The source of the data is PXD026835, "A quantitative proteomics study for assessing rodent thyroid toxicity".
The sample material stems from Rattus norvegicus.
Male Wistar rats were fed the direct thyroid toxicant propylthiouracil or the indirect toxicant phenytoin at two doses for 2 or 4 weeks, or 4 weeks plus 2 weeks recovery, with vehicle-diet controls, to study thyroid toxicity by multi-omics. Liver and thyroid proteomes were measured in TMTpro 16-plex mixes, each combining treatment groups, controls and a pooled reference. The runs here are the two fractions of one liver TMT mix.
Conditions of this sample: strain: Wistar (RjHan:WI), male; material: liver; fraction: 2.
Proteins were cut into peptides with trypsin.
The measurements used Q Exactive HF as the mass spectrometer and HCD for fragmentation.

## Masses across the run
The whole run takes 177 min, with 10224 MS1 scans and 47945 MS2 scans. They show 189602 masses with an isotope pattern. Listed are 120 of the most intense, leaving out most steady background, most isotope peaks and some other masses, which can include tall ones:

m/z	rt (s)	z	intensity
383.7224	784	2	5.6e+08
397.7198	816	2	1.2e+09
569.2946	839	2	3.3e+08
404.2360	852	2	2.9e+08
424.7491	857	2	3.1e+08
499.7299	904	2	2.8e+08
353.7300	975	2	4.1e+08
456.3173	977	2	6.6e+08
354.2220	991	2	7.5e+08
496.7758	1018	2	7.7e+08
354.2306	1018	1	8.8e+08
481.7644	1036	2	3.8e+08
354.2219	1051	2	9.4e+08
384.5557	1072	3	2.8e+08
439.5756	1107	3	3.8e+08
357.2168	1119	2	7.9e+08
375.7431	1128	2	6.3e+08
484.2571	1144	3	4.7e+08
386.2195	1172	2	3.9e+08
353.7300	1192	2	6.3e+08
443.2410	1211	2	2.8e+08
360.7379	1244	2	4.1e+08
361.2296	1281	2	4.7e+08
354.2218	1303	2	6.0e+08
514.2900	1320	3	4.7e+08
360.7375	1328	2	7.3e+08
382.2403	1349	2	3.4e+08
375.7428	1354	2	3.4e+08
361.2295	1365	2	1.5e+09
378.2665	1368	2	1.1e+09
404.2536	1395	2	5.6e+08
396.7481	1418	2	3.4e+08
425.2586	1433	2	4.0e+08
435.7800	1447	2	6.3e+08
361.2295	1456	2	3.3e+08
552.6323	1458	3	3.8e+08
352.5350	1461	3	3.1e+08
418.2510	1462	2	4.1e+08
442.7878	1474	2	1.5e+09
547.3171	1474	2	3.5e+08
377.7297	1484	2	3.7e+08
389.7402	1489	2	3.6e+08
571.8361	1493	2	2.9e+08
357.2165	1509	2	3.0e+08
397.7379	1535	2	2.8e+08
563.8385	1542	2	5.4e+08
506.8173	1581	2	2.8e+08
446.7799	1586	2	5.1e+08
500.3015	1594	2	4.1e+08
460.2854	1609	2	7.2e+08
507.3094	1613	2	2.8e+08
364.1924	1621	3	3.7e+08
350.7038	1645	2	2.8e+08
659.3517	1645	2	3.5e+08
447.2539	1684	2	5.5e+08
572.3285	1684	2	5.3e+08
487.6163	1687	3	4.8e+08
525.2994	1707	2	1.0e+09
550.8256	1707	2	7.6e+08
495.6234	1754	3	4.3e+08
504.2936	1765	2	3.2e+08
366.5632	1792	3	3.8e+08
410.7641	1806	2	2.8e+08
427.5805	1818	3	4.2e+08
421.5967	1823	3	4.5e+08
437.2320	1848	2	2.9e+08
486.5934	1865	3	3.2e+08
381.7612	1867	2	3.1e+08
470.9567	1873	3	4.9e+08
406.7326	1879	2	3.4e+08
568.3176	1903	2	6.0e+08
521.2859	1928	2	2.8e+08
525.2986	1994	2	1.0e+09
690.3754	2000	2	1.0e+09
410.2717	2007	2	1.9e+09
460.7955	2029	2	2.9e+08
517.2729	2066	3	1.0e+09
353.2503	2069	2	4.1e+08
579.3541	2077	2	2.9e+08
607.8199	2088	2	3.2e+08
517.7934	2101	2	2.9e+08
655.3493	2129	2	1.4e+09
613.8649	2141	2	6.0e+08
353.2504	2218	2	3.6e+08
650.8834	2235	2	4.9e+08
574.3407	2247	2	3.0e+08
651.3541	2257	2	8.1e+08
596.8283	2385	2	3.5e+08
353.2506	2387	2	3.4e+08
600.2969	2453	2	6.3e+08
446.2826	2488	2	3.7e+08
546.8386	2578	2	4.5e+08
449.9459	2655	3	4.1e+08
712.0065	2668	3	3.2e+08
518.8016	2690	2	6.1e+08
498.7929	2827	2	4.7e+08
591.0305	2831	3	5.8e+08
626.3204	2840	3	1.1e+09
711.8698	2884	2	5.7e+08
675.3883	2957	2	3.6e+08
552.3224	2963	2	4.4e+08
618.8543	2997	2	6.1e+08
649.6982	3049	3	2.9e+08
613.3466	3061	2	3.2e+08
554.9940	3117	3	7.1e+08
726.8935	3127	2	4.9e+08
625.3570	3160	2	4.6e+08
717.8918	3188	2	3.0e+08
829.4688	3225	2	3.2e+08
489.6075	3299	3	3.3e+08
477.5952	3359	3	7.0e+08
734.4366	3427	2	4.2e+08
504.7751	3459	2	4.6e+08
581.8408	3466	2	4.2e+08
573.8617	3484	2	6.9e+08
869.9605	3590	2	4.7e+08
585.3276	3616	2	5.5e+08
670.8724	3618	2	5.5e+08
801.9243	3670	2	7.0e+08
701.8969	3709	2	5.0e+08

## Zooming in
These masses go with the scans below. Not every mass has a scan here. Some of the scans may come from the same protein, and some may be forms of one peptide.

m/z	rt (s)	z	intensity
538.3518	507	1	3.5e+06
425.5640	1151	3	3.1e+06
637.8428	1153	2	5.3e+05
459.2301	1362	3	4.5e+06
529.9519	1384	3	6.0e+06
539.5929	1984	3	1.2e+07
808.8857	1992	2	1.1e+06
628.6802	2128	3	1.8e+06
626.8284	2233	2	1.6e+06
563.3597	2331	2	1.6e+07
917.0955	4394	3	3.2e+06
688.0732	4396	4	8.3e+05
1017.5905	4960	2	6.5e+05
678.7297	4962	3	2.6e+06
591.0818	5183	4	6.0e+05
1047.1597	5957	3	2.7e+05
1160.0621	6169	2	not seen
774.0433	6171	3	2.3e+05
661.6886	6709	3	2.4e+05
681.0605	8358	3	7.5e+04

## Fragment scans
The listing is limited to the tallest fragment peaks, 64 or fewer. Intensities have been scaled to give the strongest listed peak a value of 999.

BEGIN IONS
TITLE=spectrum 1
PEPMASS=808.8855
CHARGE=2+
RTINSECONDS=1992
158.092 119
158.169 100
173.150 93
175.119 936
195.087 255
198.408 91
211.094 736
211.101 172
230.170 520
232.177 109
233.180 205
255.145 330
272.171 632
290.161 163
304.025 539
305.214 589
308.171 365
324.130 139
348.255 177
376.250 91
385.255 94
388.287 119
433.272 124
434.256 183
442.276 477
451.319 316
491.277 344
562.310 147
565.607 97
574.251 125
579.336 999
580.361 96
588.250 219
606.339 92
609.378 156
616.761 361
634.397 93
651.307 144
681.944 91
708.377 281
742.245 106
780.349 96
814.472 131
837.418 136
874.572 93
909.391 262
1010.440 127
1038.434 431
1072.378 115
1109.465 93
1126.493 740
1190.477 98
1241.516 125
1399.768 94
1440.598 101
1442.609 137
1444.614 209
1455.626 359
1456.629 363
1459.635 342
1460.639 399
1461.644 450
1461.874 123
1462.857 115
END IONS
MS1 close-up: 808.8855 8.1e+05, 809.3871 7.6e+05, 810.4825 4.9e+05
ID: (tmtpro)-ADC(cam)EEEHGIPR, 0.99
Source protein: inorganic diphosphatase (Ppa2, D4A830)
Assigned peaks: 175.119 y1, 272.171 y2, 385.255 y3, 442.276 y4, 579.336 y5, 708.377 y6, 837.418 y7, 1126.493 y9, 1241.516 y10, 376.250 b1, 491.277 b2, 651.307 b3, 780.349 b4, 909.391 b5, 1038.434 b6, 588.250 b7^2, 616.761 b8^2, 158.092 y1-NH3, 255.145 y2-NH3, 562.310 y5-NH3, 1109.465 y9-NH3, 348.255 a1, 1010.440 a6, 195.087 HG internal, 308.171 HGI internal, 324.130 EHG internal, 305.214 tag ion

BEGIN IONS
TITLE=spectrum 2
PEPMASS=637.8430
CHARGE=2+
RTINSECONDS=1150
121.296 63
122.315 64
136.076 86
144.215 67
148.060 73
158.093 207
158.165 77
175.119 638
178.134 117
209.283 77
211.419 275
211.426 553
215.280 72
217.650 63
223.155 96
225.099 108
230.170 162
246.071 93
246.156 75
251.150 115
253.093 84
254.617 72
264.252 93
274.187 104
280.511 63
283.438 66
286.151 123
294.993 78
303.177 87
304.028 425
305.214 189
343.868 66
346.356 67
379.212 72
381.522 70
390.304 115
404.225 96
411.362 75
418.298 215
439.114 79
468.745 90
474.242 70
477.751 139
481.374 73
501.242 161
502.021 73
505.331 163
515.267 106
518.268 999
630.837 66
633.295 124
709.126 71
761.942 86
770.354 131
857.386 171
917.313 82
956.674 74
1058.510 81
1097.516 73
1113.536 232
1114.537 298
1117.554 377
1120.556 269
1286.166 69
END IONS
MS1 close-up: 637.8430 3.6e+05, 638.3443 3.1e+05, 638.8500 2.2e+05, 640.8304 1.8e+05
ID: (tmtpro)-LSHDNTGAR, 0.99
Source protein: Presequence protease, mitochondrial (Pitrm1, A0A0G2K6D5)
Assigned peaks: 175.119 y1, 246.156 y2, 303.177 y3, 404.225 y4, 518.268 y5, 633.295 y6, 770.354 y7, 857.386 y8, 418.298 b1, 505.331 b2, 379.212 b4^2, 515.267 b7^2, 158.093 y1-NH3, 286.151 y3-NH3, 501.242 y5-NH3, 477.751 b6-H2O^2, 390.304 a1, 305.214 tag ion

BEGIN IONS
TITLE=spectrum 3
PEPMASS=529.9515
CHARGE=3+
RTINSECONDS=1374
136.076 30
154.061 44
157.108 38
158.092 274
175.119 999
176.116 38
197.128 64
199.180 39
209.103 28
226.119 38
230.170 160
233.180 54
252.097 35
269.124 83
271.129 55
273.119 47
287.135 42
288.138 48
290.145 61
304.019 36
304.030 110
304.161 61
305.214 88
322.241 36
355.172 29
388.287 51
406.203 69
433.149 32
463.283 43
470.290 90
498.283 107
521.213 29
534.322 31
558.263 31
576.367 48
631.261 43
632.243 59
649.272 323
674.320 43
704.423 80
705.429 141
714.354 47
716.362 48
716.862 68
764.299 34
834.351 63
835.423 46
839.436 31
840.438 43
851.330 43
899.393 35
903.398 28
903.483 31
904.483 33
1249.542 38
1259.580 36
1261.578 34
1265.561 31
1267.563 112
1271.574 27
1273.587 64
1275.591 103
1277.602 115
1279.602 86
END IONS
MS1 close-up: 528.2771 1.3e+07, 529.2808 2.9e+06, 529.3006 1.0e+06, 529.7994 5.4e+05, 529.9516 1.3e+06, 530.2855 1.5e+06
ID: (tmtpro)-K(tmtpro)SDQAC(cam)DR, 0.99
Source protein: Presequence protease, mitochondrial (Pitrm1, A0A0G2K6D5)
Assigned peaks: 175.119 y1, 290.145 y2, 521.213 y4, 649.272 y5, 764.299 y6, 851.330 y7, 470.290 b3^2, 534.322 b4^2, 157.108 y1-H2O, 158.092 y1-NH3, 273.119 y2-NH3, 433.149 y3-NH3, 631.261 y5-H2O, 632.243 y5-NH3, 305.214 tag ion

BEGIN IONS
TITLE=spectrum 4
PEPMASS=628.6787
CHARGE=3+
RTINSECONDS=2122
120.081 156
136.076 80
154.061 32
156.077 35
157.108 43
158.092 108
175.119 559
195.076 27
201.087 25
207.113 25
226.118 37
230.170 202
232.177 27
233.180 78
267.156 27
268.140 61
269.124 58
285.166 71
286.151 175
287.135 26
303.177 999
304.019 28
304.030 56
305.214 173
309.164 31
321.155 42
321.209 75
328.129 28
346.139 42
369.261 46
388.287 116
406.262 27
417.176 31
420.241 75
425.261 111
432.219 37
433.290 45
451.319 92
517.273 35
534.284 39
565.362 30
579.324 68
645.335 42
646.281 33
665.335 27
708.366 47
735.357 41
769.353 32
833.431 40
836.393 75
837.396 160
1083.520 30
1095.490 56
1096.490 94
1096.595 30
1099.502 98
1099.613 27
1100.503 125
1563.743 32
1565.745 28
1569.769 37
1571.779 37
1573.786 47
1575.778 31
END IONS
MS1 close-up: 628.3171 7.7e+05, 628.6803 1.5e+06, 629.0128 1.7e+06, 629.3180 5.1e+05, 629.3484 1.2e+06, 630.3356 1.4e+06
ID: (tmtpro)-K(tmtpro)QVNC(cam)EVDQR, 0.99
Source protein: Acetyl-CoA carboxylase 1 (Acaca, P11497)
Assigned peaks: 175.119 y1, 303.177 y2, 517.273 y4, 369.261 b1^2, 433.290 b2^2, 157.108 y1-H2O, 158.092 y1-NH3, 285.166 y2-H2O, 286.151 y2-NH3, 305.214 tag ion

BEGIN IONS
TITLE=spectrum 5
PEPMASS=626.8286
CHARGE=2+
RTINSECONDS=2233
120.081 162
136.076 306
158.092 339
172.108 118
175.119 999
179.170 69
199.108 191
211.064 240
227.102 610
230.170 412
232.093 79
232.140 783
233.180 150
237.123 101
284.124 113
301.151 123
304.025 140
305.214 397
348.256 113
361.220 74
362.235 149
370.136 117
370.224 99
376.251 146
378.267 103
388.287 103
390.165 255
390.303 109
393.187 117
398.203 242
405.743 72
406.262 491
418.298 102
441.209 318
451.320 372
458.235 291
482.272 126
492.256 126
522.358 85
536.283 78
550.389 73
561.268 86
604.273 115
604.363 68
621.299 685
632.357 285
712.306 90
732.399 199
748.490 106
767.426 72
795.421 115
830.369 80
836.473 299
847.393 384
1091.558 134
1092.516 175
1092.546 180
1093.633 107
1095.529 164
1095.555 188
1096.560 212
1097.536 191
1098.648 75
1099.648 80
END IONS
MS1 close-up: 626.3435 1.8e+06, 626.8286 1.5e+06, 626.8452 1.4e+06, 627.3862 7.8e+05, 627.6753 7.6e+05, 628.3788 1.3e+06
ID: (tmtpro)-TPEYPEGR, 0.98
Source protein: a variant or close relative of Acetyl-CoA carboxylase 1 (Acaca, P11497)
Assigned peaks: 175.119 y1, 232.140 y2, 458.235 y4, 621.299 y5, 847.393 y7, 406.262 b1, 632.357 b3, 795.421 b4, 158.092 y1-NH3, 441.209 y4-NH3, 604.273 y5-NH3, 830.369 y7-NH3, 378.267 a1, 604.363 a3, 767.426 a4, 199.108 PE-CO internal, 227.102 PE internal, 284.124 PEG internal, 390.165 PEY internal, 136.076 Y immonium, 305.214 tag ion

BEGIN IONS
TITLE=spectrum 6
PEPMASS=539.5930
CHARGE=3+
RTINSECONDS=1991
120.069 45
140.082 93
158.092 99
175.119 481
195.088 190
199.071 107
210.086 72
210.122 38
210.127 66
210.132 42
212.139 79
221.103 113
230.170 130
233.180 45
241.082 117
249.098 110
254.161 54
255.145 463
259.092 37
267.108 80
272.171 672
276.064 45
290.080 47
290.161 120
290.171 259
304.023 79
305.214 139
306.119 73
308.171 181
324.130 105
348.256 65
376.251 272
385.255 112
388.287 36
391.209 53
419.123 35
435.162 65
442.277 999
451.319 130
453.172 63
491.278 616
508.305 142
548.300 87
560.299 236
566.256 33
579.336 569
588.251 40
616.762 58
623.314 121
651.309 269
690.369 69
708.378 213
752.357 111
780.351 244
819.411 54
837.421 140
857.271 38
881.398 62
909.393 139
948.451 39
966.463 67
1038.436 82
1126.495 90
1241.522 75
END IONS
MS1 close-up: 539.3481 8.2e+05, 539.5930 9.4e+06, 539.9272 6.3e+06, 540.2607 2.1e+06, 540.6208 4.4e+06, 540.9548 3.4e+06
Same neutral mass as scan 1, at another charge and at about the same time. Shared peaks include scan 1's y2, y3, y4, y5, y6, y7, y9 and y10.
ID: (tmtpro)-ADC(cam)EEEHGIPR, 0.99
Source protein: inorganic diphosphatase (Ppa2, D4A830)
Assigned peaks: 175.119 y1, 272.171 y2, 385.255 y3, 442.277 y4, 579.336 y5, 290.171 y5^2, 708.378 y6, 837.421 y7, 966.463 y8, 1126.495 y9, 1241.522 y10, 376.251 b1, 491.278 b2, 651.309 b3, 780.351 b4, 909.393 b5, 1038.436 b6, 588.251 b7^2, 616.762 b8^2, 158.092 y1-NH3, 254.161 y2-H2O, 255.145 y2-NH3, 690.369 y6-H2O, 819.411 y7-H2O, 948.451 y8-H2O, 348.256 a1, 623.314 a3, 752.357 a4, 881.398 a5, 195.088 HG internal, 241.082 EE-H2O internal, 249.098 EH-H2O internal, 259.092 EE internal, 267.108 EH internal, 276.064 DC(cam) internal, 290.080 C(cam)E internal, 306.119 EHG-H2O internal, 308.171 HGI internal, 324.130 EHG internal, 419.123 C(cam)EE internal, 453.172 EEHG internal, 305.214 tag ion

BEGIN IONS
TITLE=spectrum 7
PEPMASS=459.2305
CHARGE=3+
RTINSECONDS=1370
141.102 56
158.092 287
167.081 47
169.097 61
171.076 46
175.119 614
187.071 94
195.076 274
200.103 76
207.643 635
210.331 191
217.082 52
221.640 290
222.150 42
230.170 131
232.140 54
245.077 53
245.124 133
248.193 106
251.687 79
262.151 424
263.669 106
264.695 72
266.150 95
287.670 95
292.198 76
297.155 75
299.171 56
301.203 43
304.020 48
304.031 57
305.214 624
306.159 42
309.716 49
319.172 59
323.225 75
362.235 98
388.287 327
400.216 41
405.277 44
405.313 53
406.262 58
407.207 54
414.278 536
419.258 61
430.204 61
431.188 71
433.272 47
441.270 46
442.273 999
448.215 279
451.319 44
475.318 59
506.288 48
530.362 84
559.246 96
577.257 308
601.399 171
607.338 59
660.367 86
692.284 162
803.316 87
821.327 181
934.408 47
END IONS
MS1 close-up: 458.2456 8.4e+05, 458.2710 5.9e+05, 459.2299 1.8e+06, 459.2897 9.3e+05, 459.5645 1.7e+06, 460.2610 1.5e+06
ID: (tmtpro)-HIEDEGESR, 0.99
Source protein: a variant or close relative of Acetyl-CoA carboxylase 1 (Acaca, P11497)
Assigned peaks: 175.119 y1, 262.151 y2, 448.215 y4, 577.257 y5, 692.284 y6, 821.327 y7, 934.408 y8, 442.273 b1, 221.640 b1^2, 400.216 b4^2, 158.092 y1-NH3, 245.124 y2-NH3, 430.204 y4-H2O, 431.188 y4-NH3, 559.246 y5-H2O, 803.316 y7-H2O, 414.278 a1, 187.071 EG internal, 217.082 ES internal, 245.077 ED internal, 305.214 tag ion

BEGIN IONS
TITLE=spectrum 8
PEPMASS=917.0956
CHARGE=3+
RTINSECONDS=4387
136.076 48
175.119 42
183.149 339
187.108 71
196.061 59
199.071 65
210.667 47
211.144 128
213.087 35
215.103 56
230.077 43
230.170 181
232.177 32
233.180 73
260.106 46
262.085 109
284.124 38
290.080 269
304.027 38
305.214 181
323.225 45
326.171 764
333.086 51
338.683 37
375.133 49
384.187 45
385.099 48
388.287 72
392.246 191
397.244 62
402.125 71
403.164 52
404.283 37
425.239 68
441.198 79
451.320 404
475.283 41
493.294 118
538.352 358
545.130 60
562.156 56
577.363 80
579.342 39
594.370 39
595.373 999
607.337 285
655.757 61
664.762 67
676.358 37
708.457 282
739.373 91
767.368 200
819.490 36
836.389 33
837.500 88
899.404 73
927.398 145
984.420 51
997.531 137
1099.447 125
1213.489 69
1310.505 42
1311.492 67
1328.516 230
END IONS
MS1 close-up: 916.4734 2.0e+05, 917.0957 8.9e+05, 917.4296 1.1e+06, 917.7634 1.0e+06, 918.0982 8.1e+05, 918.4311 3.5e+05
ID: (tmtpro)-STNC(cam)C(cam)GDNDPIDVC(cam)EIGSK(tmtpro), 0.99
Source protein: inorganic diphosphatase (Ppa2, D4A830)
Assigned peaks: 451.320 y1, 538.352 y2, 595.373 y3, 708.457 y4, 837.500 y5, 997.531 y6, 392.246 b1, 493.294 b2, 607.337 b3, 767.368 b4, 927.398 b5, 984.420 b6, 1099.447 b7, 1213.489 b8, 1328.516 b9, 577.363 y3-H2O, 819.490 y5-H2O, 475.283 b2-H2O, 1310.505 b9-H2O, 1311.492 b9-NH3, 579.342 a3, 739.373 a4, 899.404 a5, 183.149 PI-CO internal, 187.108 DV-CO internal, 211.144 PI internal, 213.087 DP internal, 215.103 DV internal, 230.077 DN internal, 260.106 VC(cam) internal, 262.085 C(cam)E-CO internal, 290.080 C(cam)E internal, 326.171 DPI internal, 333.086 C(cam)GD internal, 375.133 DVC(cam) internal, 402.125 GDND internal, 403.164 C(cam)EI internal, 425.239 PIDV internal, 441.198 DPID internal, 305.214 tag ion

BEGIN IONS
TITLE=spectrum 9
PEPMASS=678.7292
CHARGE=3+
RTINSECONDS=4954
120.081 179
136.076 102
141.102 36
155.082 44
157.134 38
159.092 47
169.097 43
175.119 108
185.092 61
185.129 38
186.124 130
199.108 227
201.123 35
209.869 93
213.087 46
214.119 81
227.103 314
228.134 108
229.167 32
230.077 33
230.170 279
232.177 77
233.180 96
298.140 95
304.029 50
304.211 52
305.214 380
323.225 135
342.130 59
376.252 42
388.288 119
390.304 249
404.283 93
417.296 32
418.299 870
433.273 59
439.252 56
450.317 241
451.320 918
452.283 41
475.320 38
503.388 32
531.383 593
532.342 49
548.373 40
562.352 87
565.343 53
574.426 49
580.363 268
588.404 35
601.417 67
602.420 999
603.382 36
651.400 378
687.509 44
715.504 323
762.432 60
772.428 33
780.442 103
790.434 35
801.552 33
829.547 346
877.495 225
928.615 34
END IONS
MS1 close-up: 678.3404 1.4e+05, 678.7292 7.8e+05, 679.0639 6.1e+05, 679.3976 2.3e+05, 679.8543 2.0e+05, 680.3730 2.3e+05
ID: (tmtpro)-IIAINVNDPEAEK(tmtpro), 0.99
Source protein: inorganic diphosphatase (Ppa2, D4A830)
Assigned peaks: 451.320 y1, 580.363 y2, 651.400 y3, 780.442 y4, 877.495 y5, 439.252 y5^2, 418.299 b1, 531.383 b2, 602.420 b3, 715.504 b4, 829.547 b5, 928.615 b6, 562.352 y2-H2O, 762.432 y4-H2O, 390.304 a1, 503.388 a2, 574.426 a3, 687.509 a4, 801.552 a5, 157.134 IA-CO internal, 185.092 DP-CO internal, 185.129 IA internal, 186.124 NV-CO internal, 199.108 PE-CO internal, 213.087 DP internal, 214.119 NV internal, 227.103 PE internal, 228.134 IN internal, 230.077 ND internal, 298.140 PEA internal, 342.130 DPE internal, 305.214 tag ion

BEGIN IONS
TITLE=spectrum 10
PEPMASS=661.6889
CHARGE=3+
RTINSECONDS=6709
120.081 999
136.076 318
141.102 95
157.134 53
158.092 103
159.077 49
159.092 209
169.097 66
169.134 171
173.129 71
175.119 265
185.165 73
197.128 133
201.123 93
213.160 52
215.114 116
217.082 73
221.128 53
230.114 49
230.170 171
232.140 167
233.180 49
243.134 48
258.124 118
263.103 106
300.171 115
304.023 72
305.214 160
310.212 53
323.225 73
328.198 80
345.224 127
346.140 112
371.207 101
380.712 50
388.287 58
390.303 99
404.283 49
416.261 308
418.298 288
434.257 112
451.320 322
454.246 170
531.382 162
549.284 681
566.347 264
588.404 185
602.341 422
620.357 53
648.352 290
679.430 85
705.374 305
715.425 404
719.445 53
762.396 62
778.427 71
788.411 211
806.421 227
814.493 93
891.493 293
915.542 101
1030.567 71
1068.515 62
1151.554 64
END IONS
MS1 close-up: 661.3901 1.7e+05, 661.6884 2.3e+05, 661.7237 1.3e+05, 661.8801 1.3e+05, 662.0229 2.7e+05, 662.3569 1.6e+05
ID: (tmtpro)-EDVGTFDTVLWAIGR, 0.99
Source protein: Thioredoxin reductase 2, mitochondrial (Txnrd2, Q9Z0J5)
Assigned peaks: 175.119 y1, 232.140 y2, 345.224 y3, 416.261 y4, 602.341 y5, 715.425 y6, 814.493 y7, 915.542 y8, 1030.567 y9, 434.257 b1, 549.284 b2, 648.352 b3, 705.374 b4, 806.421 b5, 1068.515 b7, 158.092 y1-NH3, 215.114 y2-NH3, 328.198 y3-NH3, 788.411 b5-H2O, 1151.554 b8-H2O, 620.357 a3, 778.427 a5, 159.077 GT internal, 173.129 TV-CO internal, 185.165 VL-CO internal, 201.123 TV internal, 213.160 VL internal, 217.082 DT internal, 258.124 WA internal, 263.103 FD internal, 300.171 LW internal, 371.207 LWA internal, 120.081 F immonium, 159.092 W immonium, 305.214 tag ion

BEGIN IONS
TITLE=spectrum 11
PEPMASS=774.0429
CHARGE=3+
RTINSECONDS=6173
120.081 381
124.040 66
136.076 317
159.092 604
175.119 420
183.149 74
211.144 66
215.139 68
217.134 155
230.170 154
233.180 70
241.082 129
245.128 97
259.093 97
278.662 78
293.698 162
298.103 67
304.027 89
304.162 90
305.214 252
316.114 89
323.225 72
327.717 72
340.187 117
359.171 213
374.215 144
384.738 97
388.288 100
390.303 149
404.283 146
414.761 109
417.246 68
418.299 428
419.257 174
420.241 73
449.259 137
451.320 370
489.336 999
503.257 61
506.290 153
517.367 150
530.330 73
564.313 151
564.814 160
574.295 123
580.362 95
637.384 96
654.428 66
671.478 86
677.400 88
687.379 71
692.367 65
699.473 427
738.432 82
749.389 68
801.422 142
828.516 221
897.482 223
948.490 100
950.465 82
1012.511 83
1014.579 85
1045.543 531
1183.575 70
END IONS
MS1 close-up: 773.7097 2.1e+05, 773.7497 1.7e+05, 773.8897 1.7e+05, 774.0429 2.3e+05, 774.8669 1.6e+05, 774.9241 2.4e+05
ID: (tmtpro)-NSWGSNWGNN(deam)GYFLIER selected as M+1, 0.90
Source protein: Pro-cathepsin H (Ctsh, P00786)
Assigned peaks: 175.119 y1, 304.162 y2, 417.246 y3, 530.330 y4, 677.400 y5, 897.482 y7, 1012.511 y8, 1183.575 y10, 419.257 b1, 506.290 b2, 692.367 b3, 749.389 b4, 950.465 b6, 120.081 F immonium, 136.076 Y immonium, 159.092 W immonium, 305.214 tag ion

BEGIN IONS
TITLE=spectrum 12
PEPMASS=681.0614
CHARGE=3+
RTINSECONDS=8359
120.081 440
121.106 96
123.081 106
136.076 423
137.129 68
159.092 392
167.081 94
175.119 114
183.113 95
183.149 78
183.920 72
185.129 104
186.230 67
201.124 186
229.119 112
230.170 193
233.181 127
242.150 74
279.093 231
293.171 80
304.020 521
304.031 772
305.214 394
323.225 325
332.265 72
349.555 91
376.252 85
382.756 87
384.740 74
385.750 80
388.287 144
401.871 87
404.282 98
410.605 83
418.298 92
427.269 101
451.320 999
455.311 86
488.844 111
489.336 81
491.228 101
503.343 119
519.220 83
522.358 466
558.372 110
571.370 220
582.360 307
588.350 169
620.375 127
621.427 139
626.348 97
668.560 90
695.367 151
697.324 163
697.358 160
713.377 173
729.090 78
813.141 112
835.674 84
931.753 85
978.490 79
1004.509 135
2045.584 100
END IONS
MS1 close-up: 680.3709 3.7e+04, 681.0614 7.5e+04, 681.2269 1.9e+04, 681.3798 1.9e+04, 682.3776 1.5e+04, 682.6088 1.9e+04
ID: no reliable match

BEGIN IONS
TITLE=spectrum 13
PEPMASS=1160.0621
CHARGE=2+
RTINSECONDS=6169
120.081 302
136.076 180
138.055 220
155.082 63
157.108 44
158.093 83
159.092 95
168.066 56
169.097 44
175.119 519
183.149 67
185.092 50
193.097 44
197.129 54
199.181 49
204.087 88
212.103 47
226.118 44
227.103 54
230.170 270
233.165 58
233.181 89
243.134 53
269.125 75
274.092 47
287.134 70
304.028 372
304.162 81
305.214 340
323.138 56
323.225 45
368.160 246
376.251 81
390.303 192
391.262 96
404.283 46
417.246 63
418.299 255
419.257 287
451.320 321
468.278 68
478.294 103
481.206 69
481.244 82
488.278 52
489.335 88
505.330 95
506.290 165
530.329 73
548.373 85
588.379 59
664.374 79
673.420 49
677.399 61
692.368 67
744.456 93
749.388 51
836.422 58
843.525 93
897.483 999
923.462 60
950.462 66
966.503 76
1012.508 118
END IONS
ID: (tmtpro)-NSWGSNWGNN(deam)GYFLIER, 0.90
Source protein: Pro-cathepsin H (Ctsh, P00786)
Assigned peaks: 175.119 y1, 304.162 y2, 417.246 y3, 530.329 y4, 677.399 y5, 897.483 y7, 1012.508 y8, 419.257 b1, 506.290 b2, 692.368 b3, 749.388 b4, 836.422 b5, 950.462 b6, 157.108 y1-H2O, 158.093 y1-NH3, 287.134 y2-NH3, 488.278 b2-H2O, 391.262 a1, 478.294 a2, 664.374 a3, 243.134 IE internal, 368.160 GYF internal, 481.244 GYFL internal, 120.081 F immonium, 136.076 Y immonium, 159.092 W immonium, 305.214 tag ion

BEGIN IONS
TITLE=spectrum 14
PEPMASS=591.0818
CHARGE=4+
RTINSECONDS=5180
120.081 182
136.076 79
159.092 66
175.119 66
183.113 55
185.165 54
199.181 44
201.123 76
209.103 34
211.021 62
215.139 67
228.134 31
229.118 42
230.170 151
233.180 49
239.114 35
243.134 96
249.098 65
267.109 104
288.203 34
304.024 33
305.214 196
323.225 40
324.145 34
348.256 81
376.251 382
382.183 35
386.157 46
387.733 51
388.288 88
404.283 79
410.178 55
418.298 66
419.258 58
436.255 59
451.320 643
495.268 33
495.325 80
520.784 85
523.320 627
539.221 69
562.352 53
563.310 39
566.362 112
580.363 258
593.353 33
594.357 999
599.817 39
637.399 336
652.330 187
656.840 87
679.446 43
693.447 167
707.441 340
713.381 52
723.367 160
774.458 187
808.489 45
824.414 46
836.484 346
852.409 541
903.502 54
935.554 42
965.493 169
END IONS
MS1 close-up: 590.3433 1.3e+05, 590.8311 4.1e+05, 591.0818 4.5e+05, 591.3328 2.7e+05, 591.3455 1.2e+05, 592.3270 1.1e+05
ID: (tmtpro)-AFALEVINSAHEHWK(tmtpro) selected as M+1, 0.99
Source protein: inorganic diphosphatase (Ppa2, D4A830)
Assigned peaks: 451.320 y1, 637.399 y2, 774.458 y3, 387.733 y3^2, 903.502 y4, 520.784 y5^2, 599.817 y7^2, 656.840 y8^2, 713.381 y9^2, 376.251 b1, 523.320 b2, 594.357 b3, 707.441 b4, 836.484 b5, 935.554 b6, 348.256 a1, 495.325 a2, 566.362 a3, 679.446 a4, 808.489 a5, 201.123 EV-CO internal, 209.103 AH internal, 215.139 LE-CO internal, 228.134 IN internal, 229.118 EV internal, 239.114 HE-CO internal, 243.134 LE internal, 249.098 HE-H2O internal, 267.109 HE internal, 324.145 HW internal, 410.178 NSAH internal, 120.081 F immonium, 159.092 W immonium, 305.214 tag ion

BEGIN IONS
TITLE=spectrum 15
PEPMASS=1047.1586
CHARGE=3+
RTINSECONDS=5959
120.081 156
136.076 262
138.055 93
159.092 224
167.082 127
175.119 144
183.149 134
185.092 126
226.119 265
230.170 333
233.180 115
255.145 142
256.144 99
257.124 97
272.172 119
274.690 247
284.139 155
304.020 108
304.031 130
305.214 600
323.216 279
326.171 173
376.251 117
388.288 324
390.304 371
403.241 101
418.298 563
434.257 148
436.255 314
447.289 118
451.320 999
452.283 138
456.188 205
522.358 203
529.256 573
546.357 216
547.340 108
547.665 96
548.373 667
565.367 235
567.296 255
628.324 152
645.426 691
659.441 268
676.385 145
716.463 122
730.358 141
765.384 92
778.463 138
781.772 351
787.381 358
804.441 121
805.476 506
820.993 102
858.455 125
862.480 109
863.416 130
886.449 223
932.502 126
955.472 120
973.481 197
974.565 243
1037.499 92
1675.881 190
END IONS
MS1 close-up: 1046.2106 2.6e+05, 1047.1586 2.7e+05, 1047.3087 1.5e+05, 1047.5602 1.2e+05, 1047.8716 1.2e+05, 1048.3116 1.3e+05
ID: (tmtpro)-MMYGVSPWGDAPIDFENSAHVPC(cam)PR selected as M+2, 0.99
Source protein: Acetyl-CoA carboxylase 1 (Acaca, P11497)
Assigned peaks: 175.119 y1, 272.172 y2, 529.256 y4, 628.324 y5, 765.384 y6, 1037.499 y9, 436.255 b1, 567.296 b2, 730.358 b3, 787.381 b4, 886.449 b5, 973.481 b6, 255.145 y2-NH3, 955.472 b6-H2O, 858.455 a5, 326.171 PID internal, 456.188 PWGD internal, 120.081 F immonium, 136.076 Y immonium, 159.092 W immonium, 305.214 tag ion

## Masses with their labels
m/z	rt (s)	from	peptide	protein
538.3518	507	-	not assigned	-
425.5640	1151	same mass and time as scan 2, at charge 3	(tmtpro)-LSHDNTGAR	Pitrm1
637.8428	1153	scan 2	(tmtpro)-LSHDNTGAR	Pitrm1
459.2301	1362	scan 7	(tmtpro)-HIEDEGESR	a variant or close relative of Acaca
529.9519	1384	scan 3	(tmtpro)-K(tmtpro)SDQAC(cam)DR	Pitrm1
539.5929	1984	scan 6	(tmtpro)-ADC(cam)EEEHGIPR	Ppa2
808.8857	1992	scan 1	(tmtpro)-ADC(cam)EEEHGIPR	Ppa2
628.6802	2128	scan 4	(tmtpro)-K(tmtpro)QVNC(cam)EVDQR	Acaca
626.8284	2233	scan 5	(tmtpro)-TPEYPEGR	a variant or close relative of Acaca
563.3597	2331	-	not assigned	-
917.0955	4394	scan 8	(tmtpro)-STNC(cam)C(cam)GDNDPIDVC(cam)EIGSK(tmtpro)	Ppa2
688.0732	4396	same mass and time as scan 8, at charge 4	(tmtpro)-STNC(cam)C(cam)GDNDPIDVC(cam)EIGSK(tmtpro)	Ppa2
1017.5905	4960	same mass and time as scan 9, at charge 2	(tmtpro)-IIAINVNDPEAEK(tmtpro)	Ppa2
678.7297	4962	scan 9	(tmtpro)-IIAINVNDPEAEK(tmtpro)	Ppa2
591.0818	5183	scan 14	(tmtpro)-AFALEVINSAHEHWK(tmtpro) selected as M+1	Ppa2
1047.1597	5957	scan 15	(tmtpro)-MMYGVSPWGDAPIDFENSAHVPC(cam)PR selected as M+2	Acaca
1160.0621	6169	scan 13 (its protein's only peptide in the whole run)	(tmtpro)-NSWGSNWGNN(deam)GYFLIER	Ctsh (rests on one peptide)
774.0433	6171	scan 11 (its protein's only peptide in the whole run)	(tmtpro)-NSWGSNWGNN(deam)GYFLIER selected as M+1	Ctsh (rests on one peptide)
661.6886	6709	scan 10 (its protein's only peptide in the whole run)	(tmtpro)-EDVGTFDTVLWAIGR	Txnrd2 (rests on one peptide)
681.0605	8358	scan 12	not assigned	-

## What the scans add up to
- Scans 1, 6, 8, 9 and 14: 4 peptides of inorganic diphosphatase (Ppa2, D4A830). These scans cover residues 65-75, 153-171, 199-211 and 257-271 of its 329 residues.
- Scans 2 and 3: 2 peptides of Presequence protease, mitochondrial (Pitrm1, A0A0G2K6D5). These scans cover residues 28-35 and 66-74 of its 1035 residues.
- Scans 4, 5, 7 and 15: 4 peptides of Acetyl-CoA carboxylase 1 (Acaca, P11497) or of its close relatives.